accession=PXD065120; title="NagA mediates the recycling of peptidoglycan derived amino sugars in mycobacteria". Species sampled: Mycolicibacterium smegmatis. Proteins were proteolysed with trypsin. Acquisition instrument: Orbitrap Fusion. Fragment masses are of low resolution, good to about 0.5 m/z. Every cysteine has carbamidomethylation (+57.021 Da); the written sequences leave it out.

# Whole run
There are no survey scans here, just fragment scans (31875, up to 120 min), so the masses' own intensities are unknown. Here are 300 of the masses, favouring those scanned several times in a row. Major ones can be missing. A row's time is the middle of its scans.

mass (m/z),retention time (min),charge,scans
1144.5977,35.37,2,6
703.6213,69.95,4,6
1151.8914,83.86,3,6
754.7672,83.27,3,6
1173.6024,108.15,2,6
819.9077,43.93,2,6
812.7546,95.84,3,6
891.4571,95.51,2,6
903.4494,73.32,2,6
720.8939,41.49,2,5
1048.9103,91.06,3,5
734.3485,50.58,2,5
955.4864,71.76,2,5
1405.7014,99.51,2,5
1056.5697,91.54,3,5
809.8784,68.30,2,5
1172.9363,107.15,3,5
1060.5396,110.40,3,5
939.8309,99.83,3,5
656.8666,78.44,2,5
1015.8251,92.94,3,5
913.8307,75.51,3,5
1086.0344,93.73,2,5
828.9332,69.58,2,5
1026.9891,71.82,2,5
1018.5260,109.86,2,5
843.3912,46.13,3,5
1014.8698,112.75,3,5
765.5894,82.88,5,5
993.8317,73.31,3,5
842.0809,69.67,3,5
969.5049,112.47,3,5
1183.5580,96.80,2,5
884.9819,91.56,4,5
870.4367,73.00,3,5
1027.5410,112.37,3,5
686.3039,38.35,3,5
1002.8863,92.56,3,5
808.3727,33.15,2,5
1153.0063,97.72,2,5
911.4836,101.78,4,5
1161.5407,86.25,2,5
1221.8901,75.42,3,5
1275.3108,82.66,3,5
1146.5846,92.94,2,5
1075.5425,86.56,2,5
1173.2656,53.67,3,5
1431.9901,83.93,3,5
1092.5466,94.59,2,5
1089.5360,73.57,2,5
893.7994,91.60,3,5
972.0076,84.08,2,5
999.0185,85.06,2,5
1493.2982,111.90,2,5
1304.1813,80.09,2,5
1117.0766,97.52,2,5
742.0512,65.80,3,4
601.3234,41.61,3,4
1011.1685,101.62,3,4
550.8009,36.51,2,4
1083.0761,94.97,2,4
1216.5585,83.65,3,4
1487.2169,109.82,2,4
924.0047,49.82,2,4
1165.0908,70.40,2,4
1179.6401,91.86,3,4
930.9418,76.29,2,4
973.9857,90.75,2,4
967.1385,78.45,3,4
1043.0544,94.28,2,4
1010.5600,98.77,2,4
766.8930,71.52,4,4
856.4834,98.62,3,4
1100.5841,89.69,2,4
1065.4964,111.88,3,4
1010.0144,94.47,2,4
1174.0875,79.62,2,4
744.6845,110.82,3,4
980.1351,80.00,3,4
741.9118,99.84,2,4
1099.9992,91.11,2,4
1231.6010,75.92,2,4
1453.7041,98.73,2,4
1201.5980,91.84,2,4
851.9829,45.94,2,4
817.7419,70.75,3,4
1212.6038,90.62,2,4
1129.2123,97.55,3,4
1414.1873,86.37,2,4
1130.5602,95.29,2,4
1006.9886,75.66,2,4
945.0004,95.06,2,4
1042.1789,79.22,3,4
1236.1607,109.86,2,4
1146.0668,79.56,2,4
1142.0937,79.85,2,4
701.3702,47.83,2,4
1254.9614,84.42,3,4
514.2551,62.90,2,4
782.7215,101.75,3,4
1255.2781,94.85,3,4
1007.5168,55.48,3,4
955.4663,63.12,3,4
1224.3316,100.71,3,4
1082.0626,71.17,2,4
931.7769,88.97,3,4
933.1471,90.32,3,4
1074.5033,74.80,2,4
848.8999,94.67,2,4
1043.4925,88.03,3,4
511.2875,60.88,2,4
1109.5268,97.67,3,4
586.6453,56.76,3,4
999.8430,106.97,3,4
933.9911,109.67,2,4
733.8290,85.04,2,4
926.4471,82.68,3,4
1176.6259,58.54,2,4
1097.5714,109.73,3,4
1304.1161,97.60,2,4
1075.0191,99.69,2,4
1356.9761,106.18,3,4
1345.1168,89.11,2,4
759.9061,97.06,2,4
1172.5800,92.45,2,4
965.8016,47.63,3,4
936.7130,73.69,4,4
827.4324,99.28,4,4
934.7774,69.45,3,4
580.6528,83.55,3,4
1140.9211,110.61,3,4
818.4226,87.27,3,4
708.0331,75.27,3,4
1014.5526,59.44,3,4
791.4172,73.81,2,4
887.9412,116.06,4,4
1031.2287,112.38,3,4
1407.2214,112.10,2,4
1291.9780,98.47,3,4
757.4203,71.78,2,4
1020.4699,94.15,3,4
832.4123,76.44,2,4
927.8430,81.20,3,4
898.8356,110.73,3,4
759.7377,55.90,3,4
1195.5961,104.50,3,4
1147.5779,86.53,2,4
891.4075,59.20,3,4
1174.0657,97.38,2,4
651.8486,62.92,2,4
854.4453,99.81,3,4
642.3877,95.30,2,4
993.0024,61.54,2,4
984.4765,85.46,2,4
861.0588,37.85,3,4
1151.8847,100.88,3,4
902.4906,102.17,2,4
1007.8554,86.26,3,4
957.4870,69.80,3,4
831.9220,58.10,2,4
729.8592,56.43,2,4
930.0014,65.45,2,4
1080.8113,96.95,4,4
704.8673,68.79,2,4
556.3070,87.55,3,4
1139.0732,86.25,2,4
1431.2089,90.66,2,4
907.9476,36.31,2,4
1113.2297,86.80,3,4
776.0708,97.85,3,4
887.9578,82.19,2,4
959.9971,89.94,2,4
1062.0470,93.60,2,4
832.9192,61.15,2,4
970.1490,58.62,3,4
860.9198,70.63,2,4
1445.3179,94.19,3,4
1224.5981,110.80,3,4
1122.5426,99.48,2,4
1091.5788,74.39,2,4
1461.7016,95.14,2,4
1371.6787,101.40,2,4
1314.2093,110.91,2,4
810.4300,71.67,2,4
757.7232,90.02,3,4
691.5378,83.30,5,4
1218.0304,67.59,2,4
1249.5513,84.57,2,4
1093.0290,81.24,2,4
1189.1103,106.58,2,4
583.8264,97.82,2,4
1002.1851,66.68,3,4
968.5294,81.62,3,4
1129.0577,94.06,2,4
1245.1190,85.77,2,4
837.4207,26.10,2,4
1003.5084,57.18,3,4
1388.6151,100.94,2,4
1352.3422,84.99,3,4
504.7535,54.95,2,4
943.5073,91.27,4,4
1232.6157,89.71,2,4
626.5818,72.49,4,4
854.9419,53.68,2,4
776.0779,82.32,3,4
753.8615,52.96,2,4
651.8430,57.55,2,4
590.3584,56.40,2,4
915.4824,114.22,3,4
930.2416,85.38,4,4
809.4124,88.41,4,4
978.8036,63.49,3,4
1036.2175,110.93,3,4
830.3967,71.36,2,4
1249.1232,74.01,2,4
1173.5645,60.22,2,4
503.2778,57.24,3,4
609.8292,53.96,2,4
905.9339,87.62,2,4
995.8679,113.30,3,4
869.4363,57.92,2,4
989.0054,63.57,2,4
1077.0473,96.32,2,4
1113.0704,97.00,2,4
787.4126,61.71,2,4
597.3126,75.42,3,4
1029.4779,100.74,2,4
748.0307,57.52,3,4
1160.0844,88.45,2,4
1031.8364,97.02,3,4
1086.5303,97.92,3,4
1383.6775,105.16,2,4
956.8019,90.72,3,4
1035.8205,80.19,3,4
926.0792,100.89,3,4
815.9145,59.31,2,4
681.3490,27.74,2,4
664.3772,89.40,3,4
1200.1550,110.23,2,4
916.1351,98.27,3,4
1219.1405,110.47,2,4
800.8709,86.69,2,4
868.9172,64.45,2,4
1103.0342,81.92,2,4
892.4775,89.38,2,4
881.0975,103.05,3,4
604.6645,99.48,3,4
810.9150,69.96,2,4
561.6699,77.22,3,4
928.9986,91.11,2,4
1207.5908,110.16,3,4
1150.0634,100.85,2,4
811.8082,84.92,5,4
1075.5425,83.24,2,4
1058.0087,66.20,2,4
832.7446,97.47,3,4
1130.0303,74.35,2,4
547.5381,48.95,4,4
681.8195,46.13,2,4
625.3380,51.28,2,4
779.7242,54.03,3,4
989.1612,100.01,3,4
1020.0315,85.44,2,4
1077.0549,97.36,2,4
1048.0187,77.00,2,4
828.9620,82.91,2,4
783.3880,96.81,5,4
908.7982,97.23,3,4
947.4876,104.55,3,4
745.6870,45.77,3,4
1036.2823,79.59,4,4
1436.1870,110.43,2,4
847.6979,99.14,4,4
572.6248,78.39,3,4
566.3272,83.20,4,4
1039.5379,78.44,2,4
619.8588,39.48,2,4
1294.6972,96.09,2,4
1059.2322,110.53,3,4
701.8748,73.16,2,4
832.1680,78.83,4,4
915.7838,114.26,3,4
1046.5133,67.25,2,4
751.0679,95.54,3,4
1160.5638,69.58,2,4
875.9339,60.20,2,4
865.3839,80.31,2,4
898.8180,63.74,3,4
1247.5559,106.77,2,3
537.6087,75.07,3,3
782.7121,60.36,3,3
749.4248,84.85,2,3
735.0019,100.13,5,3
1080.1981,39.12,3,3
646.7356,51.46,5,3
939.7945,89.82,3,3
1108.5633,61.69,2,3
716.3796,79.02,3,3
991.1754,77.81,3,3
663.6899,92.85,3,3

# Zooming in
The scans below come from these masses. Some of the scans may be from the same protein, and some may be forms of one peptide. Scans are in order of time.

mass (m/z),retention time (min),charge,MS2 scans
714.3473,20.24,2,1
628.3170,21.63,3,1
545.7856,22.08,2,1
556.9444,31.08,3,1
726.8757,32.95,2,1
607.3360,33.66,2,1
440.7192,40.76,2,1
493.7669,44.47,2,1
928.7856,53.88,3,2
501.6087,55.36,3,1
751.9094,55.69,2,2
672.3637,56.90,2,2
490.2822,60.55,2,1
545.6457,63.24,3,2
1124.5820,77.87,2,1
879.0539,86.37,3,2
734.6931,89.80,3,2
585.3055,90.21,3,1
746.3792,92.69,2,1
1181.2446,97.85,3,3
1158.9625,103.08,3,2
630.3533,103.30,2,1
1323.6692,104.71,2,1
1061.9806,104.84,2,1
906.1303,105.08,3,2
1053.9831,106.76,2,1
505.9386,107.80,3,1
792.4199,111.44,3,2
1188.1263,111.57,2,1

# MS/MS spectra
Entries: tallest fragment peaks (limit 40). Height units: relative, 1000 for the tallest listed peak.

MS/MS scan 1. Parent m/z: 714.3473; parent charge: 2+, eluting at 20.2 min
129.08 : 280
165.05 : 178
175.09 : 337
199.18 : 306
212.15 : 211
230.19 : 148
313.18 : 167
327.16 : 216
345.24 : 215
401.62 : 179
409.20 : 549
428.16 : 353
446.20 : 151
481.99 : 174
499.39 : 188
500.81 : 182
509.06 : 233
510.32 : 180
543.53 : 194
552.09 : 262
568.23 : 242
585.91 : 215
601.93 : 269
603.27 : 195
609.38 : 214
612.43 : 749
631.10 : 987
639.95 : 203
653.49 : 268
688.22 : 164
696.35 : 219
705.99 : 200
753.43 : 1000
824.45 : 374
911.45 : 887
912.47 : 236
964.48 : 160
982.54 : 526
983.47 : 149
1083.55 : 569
Rank 1: DTQTASAGSVTPHR, probability 0.99
Annotated peaks:
175.09	y1
409.20	y3
510.32	y4
609.38	y5
696.35	y6
753.43	y7
824.45	y8
911.45	y9
982.54	y10
1083.55	y11
345.24	b3
446.20	b4
964.48	y10-H2O
327.16	b3-H2O
428.16	b4-H2O
912.47	y9 isotope
983.47	y10 isotope

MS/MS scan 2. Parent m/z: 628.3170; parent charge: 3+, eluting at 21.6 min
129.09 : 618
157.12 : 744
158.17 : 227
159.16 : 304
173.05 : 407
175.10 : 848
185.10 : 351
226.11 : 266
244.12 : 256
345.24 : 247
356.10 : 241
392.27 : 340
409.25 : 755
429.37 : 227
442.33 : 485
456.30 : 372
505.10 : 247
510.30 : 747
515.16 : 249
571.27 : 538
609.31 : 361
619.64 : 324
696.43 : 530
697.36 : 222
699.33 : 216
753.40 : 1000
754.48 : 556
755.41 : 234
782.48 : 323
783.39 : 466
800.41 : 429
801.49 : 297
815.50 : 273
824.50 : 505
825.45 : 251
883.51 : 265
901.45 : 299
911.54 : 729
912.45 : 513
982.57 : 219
Relative to scan 1, the neutral mass is about 455.25 Da heavier. Shared peaks include scan 1's y3, y4, y5, y6, y7, y8, y9 and y10. Shifted by that mass: that scan's b3 to 800.41 (b7 here), b4 to 901.45 (b8 here).
Rank 1: AIDRDTQTASAGSVTPHR, probability 0.99
Annotated peaks:
175.10	y1
409.25	y3
510.30	y4
609.31	y5
696.43	y6
753.40	y7
824.50	y8
911.54	y9
982.57	y10
185.10	b2
571.27	b5
800.41	b7
901.45	b8
883.51	b8-H2O
157.12	a2 or y1-H2O
456.30	b4 or y9^2
783.39	b7-NH3 or y15-H2O^2
697.36	y6 isotope
754.48	y7 isotope
825.45	y8 isotope
912.45	y9 isotope

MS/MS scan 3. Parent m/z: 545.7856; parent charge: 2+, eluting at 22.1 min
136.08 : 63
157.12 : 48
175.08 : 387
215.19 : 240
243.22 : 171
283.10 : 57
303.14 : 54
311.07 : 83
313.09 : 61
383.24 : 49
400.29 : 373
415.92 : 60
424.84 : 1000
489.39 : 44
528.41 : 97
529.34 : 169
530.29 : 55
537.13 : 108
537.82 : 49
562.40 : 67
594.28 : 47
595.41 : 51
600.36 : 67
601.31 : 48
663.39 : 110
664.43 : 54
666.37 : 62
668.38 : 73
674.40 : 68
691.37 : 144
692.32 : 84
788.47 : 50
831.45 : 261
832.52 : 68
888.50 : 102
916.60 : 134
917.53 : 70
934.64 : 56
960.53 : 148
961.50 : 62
Rank 1: LEYREPQR, probability 0.99
Annotated peaks:
175.08	y1
303.14	y2
400.29	y3
529.34	y4
424.84	y6^2
489.39	y7^2
243.22	b2
562.40	b4
691.37	b5
788.47	b6
916.60	b7
157.12	y1-H2O
383.24	y3-NH3
668.38	y5-NH3
831.45	y6-NH3
960.53	y7-NH3
674.40	b5-NH3
215.19	a2
663.39	a5
888.50	a7
537.13	precursor-H2O^2
136.08	immonium Y
530.29	y4 isotope
692.32	b5 isotope
832.52	y6-NH3 isotope
917.53	b7 isotope
961.50	y7-NH3 isotope

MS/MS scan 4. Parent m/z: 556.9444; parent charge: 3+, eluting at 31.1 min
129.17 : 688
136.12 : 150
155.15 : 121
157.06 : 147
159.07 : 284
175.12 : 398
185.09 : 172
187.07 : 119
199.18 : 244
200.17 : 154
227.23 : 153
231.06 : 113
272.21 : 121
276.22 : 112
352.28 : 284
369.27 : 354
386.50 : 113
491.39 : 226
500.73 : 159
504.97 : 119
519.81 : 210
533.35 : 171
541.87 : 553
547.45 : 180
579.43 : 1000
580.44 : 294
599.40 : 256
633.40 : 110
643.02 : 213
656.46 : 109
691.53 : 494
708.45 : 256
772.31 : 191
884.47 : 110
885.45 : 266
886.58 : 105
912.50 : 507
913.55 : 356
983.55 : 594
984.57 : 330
Rank 1: TGEPSDTPLPVREDR, probability 0.99
Annotated peaks:
175.12	y1
386.50	y6^2
884.47	y7
491.39	y8^2
541.87	y9^2
599.40	y10^2
643.02	y11^2
691.53	y12^2
159.07	b2
157.06	y1-H2O
272.21	y2-H2O

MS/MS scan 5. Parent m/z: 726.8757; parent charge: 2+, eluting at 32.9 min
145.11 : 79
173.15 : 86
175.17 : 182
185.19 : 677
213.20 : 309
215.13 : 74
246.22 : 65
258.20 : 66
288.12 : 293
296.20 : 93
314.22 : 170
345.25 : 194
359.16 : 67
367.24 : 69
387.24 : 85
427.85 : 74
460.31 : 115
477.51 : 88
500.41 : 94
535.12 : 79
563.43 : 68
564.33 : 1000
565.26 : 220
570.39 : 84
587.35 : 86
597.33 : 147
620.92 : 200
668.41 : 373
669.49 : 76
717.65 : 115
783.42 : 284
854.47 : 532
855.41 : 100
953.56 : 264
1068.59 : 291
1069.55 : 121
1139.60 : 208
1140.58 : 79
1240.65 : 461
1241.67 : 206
Rank 1: VITADVADAHDVAR, probability 0.99
Annotated peaks:
175.17	y1
246.22	y2
345.25	y3
460.31	y4
597.33	y5
668.41	y6
783.42	y7
854.47	y8
427.85	y8^2
953.56	y9
477.51	y9^2
1068.59	y10
535.12	y10^2
1139.60	y11
570.39	y11^2
1240.65	y12
620.92	y12^2
213.20	b2
314.22	b3
500.41	b5
296.20	b3-H2O
367.24	b4-H2O
185.19	a2
669.49	y6 isotope
855.41	y8 isotope
1069.55	y10 isotope
1140.58	y11 isotope
1241.67	y12 isotope

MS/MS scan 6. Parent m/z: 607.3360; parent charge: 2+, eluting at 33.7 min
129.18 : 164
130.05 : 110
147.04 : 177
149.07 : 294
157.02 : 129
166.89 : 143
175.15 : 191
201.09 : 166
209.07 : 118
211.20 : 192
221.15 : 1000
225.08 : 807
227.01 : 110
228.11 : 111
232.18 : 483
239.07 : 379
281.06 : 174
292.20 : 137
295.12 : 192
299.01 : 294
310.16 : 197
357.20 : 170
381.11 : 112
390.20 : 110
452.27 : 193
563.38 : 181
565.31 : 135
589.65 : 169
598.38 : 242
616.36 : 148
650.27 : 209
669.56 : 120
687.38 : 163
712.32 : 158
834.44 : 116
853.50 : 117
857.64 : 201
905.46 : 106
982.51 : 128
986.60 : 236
Rank 1: AREGLAALAEGR, probability 0.99
Annotated peaks:
175.15	y1
232.18	y2
616.36	y6
687.38	y7
857.64	y9
986.60	y10
228.11	b2
357.20	b3
853.50	b9
982.51	b10
211.20	b2-NH3

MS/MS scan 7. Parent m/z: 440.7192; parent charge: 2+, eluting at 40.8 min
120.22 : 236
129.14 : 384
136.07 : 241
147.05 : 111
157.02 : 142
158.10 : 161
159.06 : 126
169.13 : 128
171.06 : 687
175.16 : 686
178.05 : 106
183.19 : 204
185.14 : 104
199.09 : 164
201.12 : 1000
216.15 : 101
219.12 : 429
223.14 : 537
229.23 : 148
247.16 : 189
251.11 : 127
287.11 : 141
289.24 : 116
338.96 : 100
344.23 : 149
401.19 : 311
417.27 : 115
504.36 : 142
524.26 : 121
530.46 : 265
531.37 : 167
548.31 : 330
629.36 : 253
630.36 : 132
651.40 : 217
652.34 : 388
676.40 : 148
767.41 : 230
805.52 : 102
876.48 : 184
Rank 1: LDGAYWR, probability 0.95
Annotated peaks:
175.16	y1
524.26	y3
652.34	y5
767.41	y6
229.23	b2
157.02	y1-H2O
158.10	y1-NH3
344.23	y2-NH3
201.12	a2
136.07	immonium Y

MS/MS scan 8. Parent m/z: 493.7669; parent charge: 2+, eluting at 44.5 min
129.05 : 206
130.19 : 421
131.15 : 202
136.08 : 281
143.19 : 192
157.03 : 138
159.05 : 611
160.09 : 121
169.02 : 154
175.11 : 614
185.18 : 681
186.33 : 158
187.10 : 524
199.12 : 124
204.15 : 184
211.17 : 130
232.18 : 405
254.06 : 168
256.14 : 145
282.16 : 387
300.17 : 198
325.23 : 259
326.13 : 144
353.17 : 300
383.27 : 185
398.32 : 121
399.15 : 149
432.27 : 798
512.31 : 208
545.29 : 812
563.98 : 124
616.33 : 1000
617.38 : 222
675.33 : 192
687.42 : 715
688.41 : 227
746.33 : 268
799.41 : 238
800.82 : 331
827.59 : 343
Compared with scan 6, the neutral mass is about 227.14 Da lighter. Recurring here: scan 6's y1, y2, y6 and y7.
Rank 1: EGLAALAEGR, probability 0.99
Annotated peaks:
175.11	y1
232.18	y2
432.27	y4
545.29	y5
616.33	y6
687.42	y7
187.10	b2
300.17	b3
169.02	b2-H2O
282.16	b3-H2O
353.17	b4-H2O
159.05	a2
617.38	y6 isotope
688.41	y7 isotope

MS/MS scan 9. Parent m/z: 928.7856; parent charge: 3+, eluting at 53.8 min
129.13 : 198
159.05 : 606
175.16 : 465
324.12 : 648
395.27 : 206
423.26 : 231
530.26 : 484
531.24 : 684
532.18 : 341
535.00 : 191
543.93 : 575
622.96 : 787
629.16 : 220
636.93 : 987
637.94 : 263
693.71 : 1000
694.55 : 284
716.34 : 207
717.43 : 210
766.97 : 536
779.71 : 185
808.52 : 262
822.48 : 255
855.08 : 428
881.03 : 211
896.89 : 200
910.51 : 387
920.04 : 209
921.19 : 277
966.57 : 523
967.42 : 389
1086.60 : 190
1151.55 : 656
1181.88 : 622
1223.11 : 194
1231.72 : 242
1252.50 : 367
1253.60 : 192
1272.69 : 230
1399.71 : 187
Rank 1: GEHVHRPTTAWLFTGQGSQYPGMAR, probability 0.99
Annotated peaks:
175.16	y1
531.24	y5
822.48	y7
966.57	y9
1151.55	y11
1252.50	y12
1399.71	y13
1181.88	y21^2
324.12	b3
423.26	b4
716.34	b6
1086.60	b10
543.93	b10^2
1272.69	b11
636.93	b11^2
693.71	b12^2
766.97	b13^2
535.00	b10-H2O^2
808.52	b14-H2O^2
395.27	a4
159.05	immonium W
967.42	y9 isotope
1253.60	y12 isotope

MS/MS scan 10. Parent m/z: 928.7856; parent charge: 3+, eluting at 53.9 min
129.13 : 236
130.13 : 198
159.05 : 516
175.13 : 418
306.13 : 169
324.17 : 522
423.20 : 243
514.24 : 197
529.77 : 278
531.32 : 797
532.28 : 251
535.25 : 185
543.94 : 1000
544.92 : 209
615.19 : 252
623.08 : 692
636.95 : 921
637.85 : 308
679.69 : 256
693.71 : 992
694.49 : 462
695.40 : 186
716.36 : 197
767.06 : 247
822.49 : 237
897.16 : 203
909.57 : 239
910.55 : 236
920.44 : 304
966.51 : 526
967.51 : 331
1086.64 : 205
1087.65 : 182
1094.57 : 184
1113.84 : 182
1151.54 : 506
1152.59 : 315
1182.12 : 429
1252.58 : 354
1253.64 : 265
The same precursor as scan 9 and at about the same time. The peaks in common include that scan's b12^2, b13^2, y1, y5, y7, y9, y11 and y12.
Rank 1: GEHVHRPTTAWLFTGQGSQYPGMAR, probability 0.99
Annotated peaks:
175.13	y1
531.32	y5
822.49	y7
909.57	y8
966.51	y9
1094.57	y10
1151.54	y11
1252.58	y12
324.17	b3
423.20	b4
716.36	b6
1086.64	b10
543.94	b10^2
636.95	b11^2
693.71	b12^2
767.06	b13^2
514.24	y5-NH3
306.13	b3-H2O
159.05	immonium W
532.28	y5 isotope
967.51	y9 isotope
1152.59	y11 isotope
1253.64	y12 isotope

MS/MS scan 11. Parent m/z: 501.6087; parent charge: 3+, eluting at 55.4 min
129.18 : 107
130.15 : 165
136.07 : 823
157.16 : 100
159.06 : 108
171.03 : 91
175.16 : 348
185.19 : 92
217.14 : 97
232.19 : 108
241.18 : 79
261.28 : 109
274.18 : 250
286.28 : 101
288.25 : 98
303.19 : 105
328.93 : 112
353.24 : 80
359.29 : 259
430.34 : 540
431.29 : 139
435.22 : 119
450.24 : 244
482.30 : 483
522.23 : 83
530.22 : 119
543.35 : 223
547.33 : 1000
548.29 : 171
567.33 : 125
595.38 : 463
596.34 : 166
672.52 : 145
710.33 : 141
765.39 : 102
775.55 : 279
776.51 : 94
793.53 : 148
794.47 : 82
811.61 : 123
Rank 1: RPVELPTYPFQR, probability 0.99
Annotated peaks:
175.16	y1
303.19	y2
450.24	y3
547.33	y4
274.18	y4^2
710.33	y5
353.24	b3
482.30	b4
241.18	b4^2
595.38	b5
793.53	b7
157.16	y1-H2O
129.18	a1
136.07	immonium Y
548.29	y4 isotope
596.34	b5 isotope
794.47	b7 isotope

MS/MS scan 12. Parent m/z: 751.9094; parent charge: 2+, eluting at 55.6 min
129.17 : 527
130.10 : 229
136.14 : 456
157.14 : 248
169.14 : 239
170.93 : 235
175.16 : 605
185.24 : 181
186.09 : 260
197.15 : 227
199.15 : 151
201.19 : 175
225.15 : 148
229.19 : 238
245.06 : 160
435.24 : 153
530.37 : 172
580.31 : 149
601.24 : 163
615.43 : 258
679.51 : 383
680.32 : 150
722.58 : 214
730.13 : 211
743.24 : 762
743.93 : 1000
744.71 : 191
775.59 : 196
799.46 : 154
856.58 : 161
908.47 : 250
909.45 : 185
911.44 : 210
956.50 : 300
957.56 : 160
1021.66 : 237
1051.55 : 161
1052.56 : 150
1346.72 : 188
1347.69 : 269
Rank 1: RPVELPTYPFQR, probability 0.99
Annotated peaks:
175.16	y1
908.47	y7
1021.66	y8
1346.72	y11
956.50	b8
157.14	y1-H2O
530.37	y4-NH3
129.17	a1
743.24	precursor-H2O^2
136.14	immonium Y
909.45	y7 isotope
957.56	b8 isotope

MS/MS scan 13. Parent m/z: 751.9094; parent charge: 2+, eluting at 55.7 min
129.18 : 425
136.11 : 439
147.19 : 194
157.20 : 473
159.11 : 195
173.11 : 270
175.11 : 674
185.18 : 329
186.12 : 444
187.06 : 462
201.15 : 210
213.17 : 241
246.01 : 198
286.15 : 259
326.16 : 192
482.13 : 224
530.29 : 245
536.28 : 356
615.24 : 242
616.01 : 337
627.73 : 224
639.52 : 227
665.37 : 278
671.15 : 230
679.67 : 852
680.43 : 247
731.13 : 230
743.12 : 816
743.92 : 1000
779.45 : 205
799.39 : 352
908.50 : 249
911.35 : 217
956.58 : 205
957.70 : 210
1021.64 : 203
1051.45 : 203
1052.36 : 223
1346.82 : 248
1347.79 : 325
The same precursor as scan 12 and at about the same time. Recurring here: scan 12's b8, y1, y7, y8 and y11.
Rank 1: RPVELPTYPFQR, probability 0.90
Annotated peaks:
175.11	y1
908.50	y7
1021.64	y8
1346.82	y11
482.13	b4
956.58	b8
157.20	y1-H2O
286.15	y2-NH3
530.29	y4-NH3
129.18	a1
743.12	precursor-H2O^2
136.11	immonium Y

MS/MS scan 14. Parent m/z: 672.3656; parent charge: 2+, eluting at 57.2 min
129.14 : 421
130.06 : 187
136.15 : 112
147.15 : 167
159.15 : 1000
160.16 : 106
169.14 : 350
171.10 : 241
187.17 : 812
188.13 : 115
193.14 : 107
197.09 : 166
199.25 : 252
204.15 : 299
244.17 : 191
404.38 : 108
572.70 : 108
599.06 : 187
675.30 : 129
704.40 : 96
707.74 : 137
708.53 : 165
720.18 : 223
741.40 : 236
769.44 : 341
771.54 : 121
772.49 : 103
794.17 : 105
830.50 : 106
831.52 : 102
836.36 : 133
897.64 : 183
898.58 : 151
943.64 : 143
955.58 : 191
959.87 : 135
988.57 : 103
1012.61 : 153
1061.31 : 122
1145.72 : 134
Rank 1: VVMALENETLPK, probability 0.90
Annotated peaks:
147.15	y1
244.17	y2
830.50	y7
943.64	y8
1145.72	y10
199.25	b2
129.14	y1-H2O
171.10	a2

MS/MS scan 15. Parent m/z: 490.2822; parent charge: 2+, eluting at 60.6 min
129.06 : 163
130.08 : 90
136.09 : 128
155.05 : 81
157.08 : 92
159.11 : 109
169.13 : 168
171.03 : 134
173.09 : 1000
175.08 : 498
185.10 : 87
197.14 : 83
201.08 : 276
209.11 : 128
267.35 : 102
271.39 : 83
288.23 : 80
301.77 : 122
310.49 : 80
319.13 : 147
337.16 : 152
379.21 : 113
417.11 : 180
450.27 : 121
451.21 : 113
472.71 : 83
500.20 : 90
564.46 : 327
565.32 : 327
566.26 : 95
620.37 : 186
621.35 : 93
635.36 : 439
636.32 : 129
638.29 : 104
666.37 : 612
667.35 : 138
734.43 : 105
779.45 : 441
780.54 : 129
Rank 1: SLITNYLR, probability 0.99
Annotated peaks:
175.08	y1
288.23	y2
451.21	y3
565.32	y4
666.37	y5
779.45	y6
201.08	b2
157.08	y1-H2O
173.09	a2
136.09	immonium Y
566.26	y4 isotope
667.35	y5 isotope
780.54	y6 isotope

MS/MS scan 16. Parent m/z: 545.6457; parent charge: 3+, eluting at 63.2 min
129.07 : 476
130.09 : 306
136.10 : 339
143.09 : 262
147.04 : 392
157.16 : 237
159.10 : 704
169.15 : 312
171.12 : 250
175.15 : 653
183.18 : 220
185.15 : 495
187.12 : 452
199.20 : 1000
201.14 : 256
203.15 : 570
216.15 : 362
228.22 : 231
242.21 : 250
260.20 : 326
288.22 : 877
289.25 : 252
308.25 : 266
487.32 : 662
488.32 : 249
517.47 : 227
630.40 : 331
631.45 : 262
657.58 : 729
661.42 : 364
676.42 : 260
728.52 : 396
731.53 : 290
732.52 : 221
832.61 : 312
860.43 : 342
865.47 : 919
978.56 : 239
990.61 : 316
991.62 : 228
Rank 1: TNIGHLEAAAGIAGVIK, probability 0.90
Annotated peaks:
147.04	y1
260.20	y2
487.32	y5
657.58	y7
728.52	y8
216.15	b2
978.56	b10
129.07	y1-H2O
242.21	y2-H2O
488.32	y5 isotope

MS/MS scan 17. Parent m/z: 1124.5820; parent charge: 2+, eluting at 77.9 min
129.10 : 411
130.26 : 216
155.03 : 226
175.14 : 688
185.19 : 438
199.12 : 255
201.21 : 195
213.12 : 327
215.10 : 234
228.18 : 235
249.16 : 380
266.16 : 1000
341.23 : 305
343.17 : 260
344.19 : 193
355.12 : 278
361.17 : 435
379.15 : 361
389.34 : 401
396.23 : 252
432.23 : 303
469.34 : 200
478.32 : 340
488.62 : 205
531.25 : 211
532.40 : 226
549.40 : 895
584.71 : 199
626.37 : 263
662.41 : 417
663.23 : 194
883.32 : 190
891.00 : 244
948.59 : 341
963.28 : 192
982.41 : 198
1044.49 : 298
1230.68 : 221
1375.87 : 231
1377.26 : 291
Rank 1: HQIVALPGSDADEAQLVDTLR, probability 0.90
Annotated peaks:
175.14	y1
389.34	y3
1044.49	y9
1230.68	y11
266.16	b2
379.15	b3
478.32	b4
549.40	b5
662.41	b6
249.16	b2-NH3
361.17	b3-H2O
531.25	b5-H2O
532.40	b5-NH3
663.23	b6 isotope

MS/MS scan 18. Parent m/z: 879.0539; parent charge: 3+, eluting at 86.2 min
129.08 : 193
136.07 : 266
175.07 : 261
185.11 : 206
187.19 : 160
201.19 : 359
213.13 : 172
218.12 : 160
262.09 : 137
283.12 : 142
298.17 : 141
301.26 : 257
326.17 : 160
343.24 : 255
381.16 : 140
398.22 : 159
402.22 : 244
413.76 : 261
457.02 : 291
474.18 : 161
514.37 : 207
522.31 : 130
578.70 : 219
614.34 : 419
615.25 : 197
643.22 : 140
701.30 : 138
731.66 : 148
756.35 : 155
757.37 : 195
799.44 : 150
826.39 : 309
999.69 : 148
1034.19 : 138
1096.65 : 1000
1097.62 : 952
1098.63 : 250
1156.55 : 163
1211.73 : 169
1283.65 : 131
Rank 1: EVPEDRWDIDEFYDPDPDTPGK, probability 0.90
Annotated peaks:
301.26	y3
402.22	y4
614.34	y6
826.39	y8
413.76	y8^2
326.17	b3
457.02	b7^2
514.37	b8^2
129.08	y1-H2O
187.19	y2-NH3
283.12	y3-H2O
757.37	b12-H2O^2
201.19	a2
298.17	a3
136.07	immonium Y
615.25	y6 isotope

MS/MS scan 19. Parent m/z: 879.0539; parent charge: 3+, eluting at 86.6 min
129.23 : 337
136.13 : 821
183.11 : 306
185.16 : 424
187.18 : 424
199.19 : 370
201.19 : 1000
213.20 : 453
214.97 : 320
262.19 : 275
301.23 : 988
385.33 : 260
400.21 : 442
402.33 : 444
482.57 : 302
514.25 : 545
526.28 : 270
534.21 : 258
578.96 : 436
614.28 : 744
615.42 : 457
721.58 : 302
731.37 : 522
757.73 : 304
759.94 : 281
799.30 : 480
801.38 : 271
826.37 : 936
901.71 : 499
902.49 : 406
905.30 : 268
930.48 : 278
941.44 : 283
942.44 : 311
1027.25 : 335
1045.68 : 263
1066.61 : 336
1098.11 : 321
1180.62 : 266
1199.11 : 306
The same precursor as scan 18 and at about the same time. The peaks in common include scan 18's b8^2, y3, y4, y6 and y8.
Rank 1: EVPEDRWDIDEFYDPDPDTPGK, probability 0.90
Annotated peaks:
301.23	y3
402.33	y4
614.28	y6
826.37	y8
941.44	y9
1027.25	b8
514.25	b8^2
905.30	b14^2
385.33	y4-NH3
201.19	a2
136.13	immonium Y

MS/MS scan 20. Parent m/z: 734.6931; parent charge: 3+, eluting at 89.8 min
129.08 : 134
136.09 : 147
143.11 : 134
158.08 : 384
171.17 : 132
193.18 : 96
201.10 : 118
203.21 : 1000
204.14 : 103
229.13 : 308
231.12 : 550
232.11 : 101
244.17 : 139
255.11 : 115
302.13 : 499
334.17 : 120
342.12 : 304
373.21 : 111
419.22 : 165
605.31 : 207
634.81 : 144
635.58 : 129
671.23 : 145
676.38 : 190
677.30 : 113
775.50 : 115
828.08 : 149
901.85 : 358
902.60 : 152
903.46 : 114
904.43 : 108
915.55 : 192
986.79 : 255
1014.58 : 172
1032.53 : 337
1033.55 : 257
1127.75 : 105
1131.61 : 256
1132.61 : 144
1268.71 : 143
Rank 1: MVAVFADAEHVEQVAGEFPR, probability 0.99
Annotated peaks:
419.22	y3
605.31	y5
676.38	y6
775.50	y7
903.46	y8
1032.53	y9
1131.61	y10
1268.71	y11
634.81	y11^2
901.85	y16^2
986.79	y18^2
231.12	b2
302.13	b3
158.08	y1-NH3
255.11	y2-NH3
203.21	a2
373.21	a4
201.10	b4^2 or y3-H2O^2
828.08	y15^2 or b16^2
1014.58	b19^2 or y9-H2O
1033.55	y9 isotope
1132.61	y10 isotope

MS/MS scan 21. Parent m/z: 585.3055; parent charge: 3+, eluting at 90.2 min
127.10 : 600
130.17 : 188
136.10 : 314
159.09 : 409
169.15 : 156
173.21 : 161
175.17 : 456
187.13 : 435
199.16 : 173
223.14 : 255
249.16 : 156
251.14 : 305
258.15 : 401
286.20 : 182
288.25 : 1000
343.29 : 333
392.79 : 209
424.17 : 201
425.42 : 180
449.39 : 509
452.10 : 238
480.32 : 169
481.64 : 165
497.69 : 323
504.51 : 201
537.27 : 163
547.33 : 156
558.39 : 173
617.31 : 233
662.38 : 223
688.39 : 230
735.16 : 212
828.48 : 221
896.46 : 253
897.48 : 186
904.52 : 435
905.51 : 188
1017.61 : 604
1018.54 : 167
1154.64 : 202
Rank 1: VWGAWHLSEALTDLR, probability 0.99
Annotated peaks:
175.17	y1
288.25	y2
504.51	y4
617.31	y5
688.39	y6
904.52	y8
1017.61	y9
1154.64	y10
735.16	y13^2
286.20	b2
343.29	b3
258.15	a2
159.09	immonium W
905.51	y8 isotope
1018.54	y9 isotope

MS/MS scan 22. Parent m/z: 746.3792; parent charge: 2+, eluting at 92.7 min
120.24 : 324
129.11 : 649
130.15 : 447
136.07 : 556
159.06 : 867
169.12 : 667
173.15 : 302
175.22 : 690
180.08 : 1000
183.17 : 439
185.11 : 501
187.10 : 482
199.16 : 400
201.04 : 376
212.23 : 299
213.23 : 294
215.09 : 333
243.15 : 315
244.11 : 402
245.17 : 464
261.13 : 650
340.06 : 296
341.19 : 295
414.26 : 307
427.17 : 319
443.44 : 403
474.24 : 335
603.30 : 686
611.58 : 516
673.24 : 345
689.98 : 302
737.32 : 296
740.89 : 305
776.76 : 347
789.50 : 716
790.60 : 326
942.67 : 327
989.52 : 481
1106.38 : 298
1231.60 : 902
Rank 1: LM(ox)LETVWEGLER, probability 0.99
Annotated peaks:
175.22	y1
474.24	y4
603.30	y5
789.50	y6
989.52	y8
1231.60	y10
689.98	y11^2
261.13	b2
243.15	b2-H2O
737.32	precursor-H2O^2
159.06	immonium W
790.60	y6 isotope

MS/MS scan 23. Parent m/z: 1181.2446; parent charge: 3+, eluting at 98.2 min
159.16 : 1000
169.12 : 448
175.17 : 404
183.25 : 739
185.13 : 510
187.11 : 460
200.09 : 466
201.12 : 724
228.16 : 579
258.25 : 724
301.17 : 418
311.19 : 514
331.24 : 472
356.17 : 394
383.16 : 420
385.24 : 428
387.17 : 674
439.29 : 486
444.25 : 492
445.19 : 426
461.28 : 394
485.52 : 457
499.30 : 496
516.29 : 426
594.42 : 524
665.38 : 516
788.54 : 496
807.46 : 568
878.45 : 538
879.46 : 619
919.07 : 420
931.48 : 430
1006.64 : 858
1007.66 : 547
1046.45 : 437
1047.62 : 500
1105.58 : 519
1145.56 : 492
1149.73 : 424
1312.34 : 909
Rank 1: AGLSGADVDYLEAHGTGTPLGDPIEVQAAAAAYGAGR, probability 0.60
Annotated peaks:
175.17	y1
594.42	y6
665.38	y7
807.46	y9
878.45	y10
1006.64	y11
1105.58	y12
311.19	b4-H2O
439.29	b6-H2O
931.48	b10-H2O
1007.66	y11 isotope

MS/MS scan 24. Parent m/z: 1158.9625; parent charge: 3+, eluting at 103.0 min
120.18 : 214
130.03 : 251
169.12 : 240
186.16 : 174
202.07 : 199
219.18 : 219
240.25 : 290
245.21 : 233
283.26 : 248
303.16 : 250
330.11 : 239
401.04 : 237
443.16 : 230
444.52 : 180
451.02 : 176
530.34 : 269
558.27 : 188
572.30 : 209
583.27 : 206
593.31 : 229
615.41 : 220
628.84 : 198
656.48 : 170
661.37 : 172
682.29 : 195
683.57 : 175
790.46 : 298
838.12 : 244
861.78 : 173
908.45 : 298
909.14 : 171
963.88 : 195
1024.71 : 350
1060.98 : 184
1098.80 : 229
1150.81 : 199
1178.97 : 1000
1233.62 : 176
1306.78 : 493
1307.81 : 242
Rank 1: AFLSELESELPAAATGAAAPATVPGKPPLVEQLTK, probability 0.90
Annotated peaks:
245.21	y4^2
1024.71	y9
1306.78	y12
838.12	y16^2
909.14	y18^2
1178.97	y25^2
219.18	b2
661.37	b6
790.46	b7
530.34	b5-H2O
120.18	immonium F
1307.81	y12 isotope

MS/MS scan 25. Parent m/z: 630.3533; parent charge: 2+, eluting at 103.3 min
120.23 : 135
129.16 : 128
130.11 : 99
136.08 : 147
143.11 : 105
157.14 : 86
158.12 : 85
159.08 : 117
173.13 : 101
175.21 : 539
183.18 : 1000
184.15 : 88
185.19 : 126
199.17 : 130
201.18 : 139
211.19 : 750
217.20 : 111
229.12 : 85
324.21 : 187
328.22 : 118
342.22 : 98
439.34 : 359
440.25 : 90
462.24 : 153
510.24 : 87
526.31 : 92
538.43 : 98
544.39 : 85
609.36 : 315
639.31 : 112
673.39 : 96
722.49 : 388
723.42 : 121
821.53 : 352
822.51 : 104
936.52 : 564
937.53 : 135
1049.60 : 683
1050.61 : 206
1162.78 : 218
Rank 1: PLLDVLFATDR, probability 0.99
Annotated peaks:
175.21	y1
462.24	y4
609.36	y5
722.49	y6
821.53	y7
936.52	y8
1049.60	y9
1162.78	y10
211.19	b2
324.21	b3
439.34	b4
538.43	b5
157.14	y1-H2O
183.18	a2
120.23	immonium F
440.25	b4 isotope
723.42	y6 isotope
822.51	y7 isotope
937.53	y8 isotope
1050.61	y9 isotope

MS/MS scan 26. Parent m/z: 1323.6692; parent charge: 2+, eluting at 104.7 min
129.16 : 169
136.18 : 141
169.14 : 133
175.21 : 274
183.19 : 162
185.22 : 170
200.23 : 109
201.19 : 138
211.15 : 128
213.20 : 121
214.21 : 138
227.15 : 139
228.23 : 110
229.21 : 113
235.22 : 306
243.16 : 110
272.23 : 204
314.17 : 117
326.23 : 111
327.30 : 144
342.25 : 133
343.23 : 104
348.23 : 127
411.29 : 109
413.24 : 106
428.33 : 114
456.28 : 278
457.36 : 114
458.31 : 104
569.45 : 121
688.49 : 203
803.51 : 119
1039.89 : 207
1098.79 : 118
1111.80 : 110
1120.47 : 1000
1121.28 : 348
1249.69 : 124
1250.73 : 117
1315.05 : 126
Rank 1: AAALELPHIWGGLADLSGADTEWPR, probability 0.90
Annotated peaks:
175.21	y1
272.23	y2
458.31	y3
688.49	y5
1039.89	y19^2
214.21	b3
327.30	b4
456.28	b5
569.45	b6
428.33	a5
803.51	b8 or y6
1315.05	precursor-H2O^2
457.36	b5 isotope

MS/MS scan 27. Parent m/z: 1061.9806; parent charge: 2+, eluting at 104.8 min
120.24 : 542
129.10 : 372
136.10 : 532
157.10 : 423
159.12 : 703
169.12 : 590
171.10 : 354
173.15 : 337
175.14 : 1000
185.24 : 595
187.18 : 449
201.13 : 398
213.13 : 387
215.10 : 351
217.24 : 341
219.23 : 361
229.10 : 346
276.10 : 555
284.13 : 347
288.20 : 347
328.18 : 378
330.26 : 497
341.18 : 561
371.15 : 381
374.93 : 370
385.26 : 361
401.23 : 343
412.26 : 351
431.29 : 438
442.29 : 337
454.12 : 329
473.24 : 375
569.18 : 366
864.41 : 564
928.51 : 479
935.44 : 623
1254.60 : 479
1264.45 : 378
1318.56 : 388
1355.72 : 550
Rank 1: AGFVDDVTGFDAPFFGM(ox)SAR, probability 0.90
Annotated peaks:
175.14	y1
928.51	y8
1318.56	y12
129.10	b2
276.10	b3
157.10	y1-H2O
120.24	immonium F

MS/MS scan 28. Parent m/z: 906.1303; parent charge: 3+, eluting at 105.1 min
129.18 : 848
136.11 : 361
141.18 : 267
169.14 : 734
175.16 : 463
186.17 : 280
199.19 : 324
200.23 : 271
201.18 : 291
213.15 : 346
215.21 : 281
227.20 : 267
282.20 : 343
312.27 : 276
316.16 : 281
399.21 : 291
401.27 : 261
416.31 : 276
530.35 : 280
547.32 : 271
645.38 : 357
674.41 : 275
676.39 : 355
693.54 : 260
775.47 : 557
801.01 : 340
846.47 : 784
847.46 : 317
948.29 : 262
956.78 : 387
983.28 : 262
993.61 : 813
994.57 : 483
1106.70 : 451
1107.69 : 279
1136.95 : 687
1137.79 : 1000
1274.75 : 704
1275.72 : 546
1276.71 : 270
Rank 1: ETADLLQHTSFAQPALFAVEMGLAR, probability 0.90
Annotated peaks:
175.16	y1
416.31	y4
547.32	y5
676.39	y6
775.47	y7
846.47	y8
993.61	y9
1106.70	y10
1274.75	y12
213.15	b2-H2O
399.21	b4-H2O
530.35	b5 or y5-NH3
847.46	y8 isotope
994.57	y9 isotope
1107.69	y10 isotope
1275.72	y12 isotope

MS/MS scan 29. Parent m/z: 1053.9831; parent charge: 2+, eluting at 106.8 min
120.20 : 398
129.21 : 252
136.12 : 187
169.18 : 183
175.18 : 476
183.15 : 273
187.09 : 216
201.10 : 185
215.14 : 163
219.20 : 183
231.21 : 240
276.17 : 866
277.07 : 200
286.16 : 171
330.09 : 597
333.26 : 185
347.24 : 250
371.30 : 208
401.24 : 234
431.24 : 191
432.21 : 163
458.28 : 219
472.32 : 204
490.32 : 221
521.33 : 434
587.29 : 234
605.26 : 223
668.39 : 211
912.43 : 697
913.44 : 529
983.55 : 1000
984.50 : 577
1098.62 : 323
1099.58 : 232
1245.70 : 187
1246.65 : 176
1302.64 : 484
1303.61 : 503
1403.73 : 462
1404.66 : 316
Against scan 27, the neutral mass is about 16.00 Da lighter. Shared peaks include that scan's b2, b3 and y1. Moved by the same mass: scan 27's y8 to 912.43, y12 to 1302.64.
Rank 1: AGFVDDVTGFDAPFFGMSAR, probability 0.99
Annotated peaks:
175.18	y1
333.26	y3
521.33	y5
668.39	y6
912.43	y8
983.55	y9
1098.62	y10
1245.70	y11
1302.64	y12
1403.73	y13
129.21	b2
276.17	b3
490.32	b5
605.26	b6
472.32	b5-H2O
587.29	b6-H2O
347.24	a4
120.20	immonium F
984.50	y9 isotope
1099.58	y10 isotope
1246.65	y11 isotope
1404.66	y13 isotope

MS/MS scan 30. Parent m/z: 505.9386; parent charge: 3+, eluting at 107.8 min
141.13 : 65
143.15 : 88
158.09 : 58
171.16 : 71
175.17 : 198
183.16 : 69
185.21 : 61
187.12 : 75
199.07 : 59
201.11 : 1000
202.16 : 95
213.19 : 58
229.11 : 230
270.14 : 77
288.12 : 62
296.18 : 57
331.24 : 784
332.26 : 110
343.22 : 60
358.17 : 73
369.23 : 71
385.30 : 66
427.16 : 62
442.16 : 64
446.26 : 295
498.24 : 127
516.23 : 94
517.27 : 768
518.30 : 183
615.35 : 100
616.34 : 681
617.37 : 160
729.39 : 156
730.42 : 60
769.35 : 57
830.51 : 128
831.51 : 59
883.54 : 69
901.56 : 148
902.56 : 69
Rank 1: DLESAVATLVADGVR, probability 0.99
Annotated peaks:
175.17	y1
331.24	y3
446.26	y4
517.27	y5
616.34	y6
729.39	y7
830.51	y8
901.56	y9
229.11	b2
358.17	b3
516.23	b5
615.35	b6
158.09	y1-NH3
883.54	y9-H2O
427.16	b4-H2O
498.24	b5-H2O
769.35	b8-H2O
385.30	b8-H2O^2
201.11	a2
518.30	y5 isotope
617.37	y6 isotope
730.42	y7 isotope
831.51	y8 isotope
902.56	y9 isotope

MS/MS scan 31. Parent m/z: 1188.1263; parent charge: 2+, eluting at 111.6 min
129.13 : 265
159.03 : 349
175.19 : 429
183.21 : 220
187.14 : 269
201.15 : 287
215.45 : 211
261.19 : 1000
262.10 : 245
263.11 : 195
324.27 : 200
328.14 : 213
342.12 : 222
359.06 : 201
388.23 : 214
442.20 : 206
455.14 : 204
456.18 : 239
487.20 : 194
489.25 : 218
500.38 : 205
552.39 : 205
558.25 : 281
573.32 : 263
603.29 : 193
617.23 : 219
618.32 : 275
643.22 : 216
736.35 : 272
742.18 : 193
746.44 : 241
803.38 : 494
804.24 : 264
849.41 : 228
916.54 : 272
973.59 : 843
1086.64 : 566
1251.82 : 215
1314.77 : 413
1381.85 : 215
Rank 1: LSDAADYLLVEVLGLGEQTNVR, probability 0.99
Annotated peaks:
175.19	y1
388.23	y3
489.25	y4
746.44	y6
803.38	y7
916.54	y8
973.59	y9
1086.64	y10
1314.77	y12
201.15	b2
573.32	b6
736.35	b7
849.41	b8
183.21	b2-H2O
804.24	y7 isotope

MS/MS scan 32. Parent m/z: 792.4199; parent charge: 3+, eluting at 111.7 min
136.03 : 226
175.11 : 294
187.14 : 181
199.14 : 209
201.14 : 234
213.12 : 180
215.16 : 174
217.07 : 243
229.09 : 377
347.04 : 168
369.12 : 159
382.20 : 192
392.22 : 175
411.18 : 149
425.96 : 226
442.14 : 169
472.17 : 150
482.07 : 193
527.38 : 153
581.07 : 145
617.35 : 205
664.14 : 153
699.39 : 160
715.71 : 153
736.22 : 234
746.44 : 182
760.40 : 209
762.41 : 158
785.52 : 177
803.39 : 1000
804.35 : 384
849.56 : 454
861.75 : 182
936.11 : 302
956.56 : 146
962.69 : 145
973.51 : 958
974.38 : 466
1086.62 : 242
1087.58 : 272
Same neutral mass as scan 31, in a different charge state and at about the same time. Recurring here: scan 31's b2, b7, b8, y1, y6, y7, y9 and y10.
Rank 1: LSDAADYLLVEVLGLGEQTNVR, probability 0.90
Annotated peaks:
175.11	y1
617.35	y5
746.44	y6
803.39	y7
973.51	y9
1086.62	y10
201.14	b2
736.22	b7
849.56	b8
956.56	y9-NH3
136.03	immonium Y
804.35	y7 isotope
974.38	y9 isotope

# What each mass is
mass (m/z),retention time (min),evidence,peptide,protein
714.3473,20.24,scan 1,DTQTASAGSVTPHR,pks
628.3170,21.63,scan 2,AIDRDTQTASAGSVTPHR,pks
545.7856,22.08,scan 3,LEYREPQR,pks
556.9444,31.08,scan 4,TGEPSDTPLPVREDR,pks
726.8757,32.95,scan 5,VITADVADAHDVAR,pks
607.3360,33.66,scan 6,AREGLAALAEGR,pks
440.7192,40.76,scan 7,LDGAYWR,pks
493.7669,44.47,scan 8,EGLAALAEGR,pks
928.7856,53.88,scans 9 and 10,GEHVHRPTTAWLFTGQGSQYPGMAR,pks
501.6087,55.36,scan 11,RPVELPTYPFQR,pks
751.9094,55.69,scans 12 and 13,RPVELPTYPFQR,pks
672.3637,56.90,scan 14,VVMALENETLPK,pks
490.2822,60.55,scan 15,SLITNYLR,pks
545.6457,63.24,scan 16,TNIGHLEAAAGIAGVIK,pks
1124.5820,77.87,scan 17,HQIVALPGSDADEAQLVDTLR,pks
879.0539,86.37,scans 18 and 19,EVPEDRWDIDEFYDPDPDTPGK,pks
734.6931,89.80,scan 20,MVAVFADAEHVEQVAGEFPR,pks
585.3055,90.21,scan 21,VWGAWHLSEALTDLR,pks
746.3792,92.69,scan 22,LM(ox)LETVWEGLER,pks
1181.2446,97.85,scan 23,AGLSGADVDYLEAHGTGTPLGDPIEVQAAAAAYGAGR (uncertain),"pks, if the peptide is right"
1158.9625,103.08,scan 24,AFLSELESELPAAATGAAAPATVPGKPPLVEQLTK,pks
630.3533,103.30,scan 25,PLLDVLFATDR,pks
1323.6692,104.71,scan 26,AAALELPHIWGGLADLSGADTEWPR,pks
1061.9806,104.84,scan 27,AGFVDDVTGFDAPFFGM(ox)SAR,pks
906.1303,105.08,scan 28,ETADLLQHTSFAQPALFAVEMGLAR,pks
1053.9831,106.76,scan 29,AGFVDDVTGFDAPFFGMSAR,pks
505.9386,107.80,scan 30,DLESAVATLVADGVR,pks
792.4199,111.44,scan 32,LSDAADYLLVEVLGLGEQTNVR,pks
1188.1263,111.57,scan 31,LSDAADYLLVEVLGLGEQTNVR,pks

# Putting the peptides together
- Scans 1, 2, 3, 4, 5, 6, 7, 8, 9, 10, 11, 12, 13, 14, 15, 16, 17, 18, 19, 20, 21, 22, 24, 25, 26, 27, 28, 29, 30, 31 and 32: 25 peptides of Polyketide synthase (pks, Q3L885). These scans cover residues 72-91, 355-383, 716-730, 759-766, 783-789, 899-916, 1013-1033, 1114-1138, 1169-1183, 1239-1252, 1295-1309, 1423-1457, 1465-1472, 1528-1549, 1593-1614, 1650-1661, 2071-2082, 2090-2114, 2141-2176, 2230-2249 and 2430-2441 of its 3652 residues. Scan 23 may belong here too.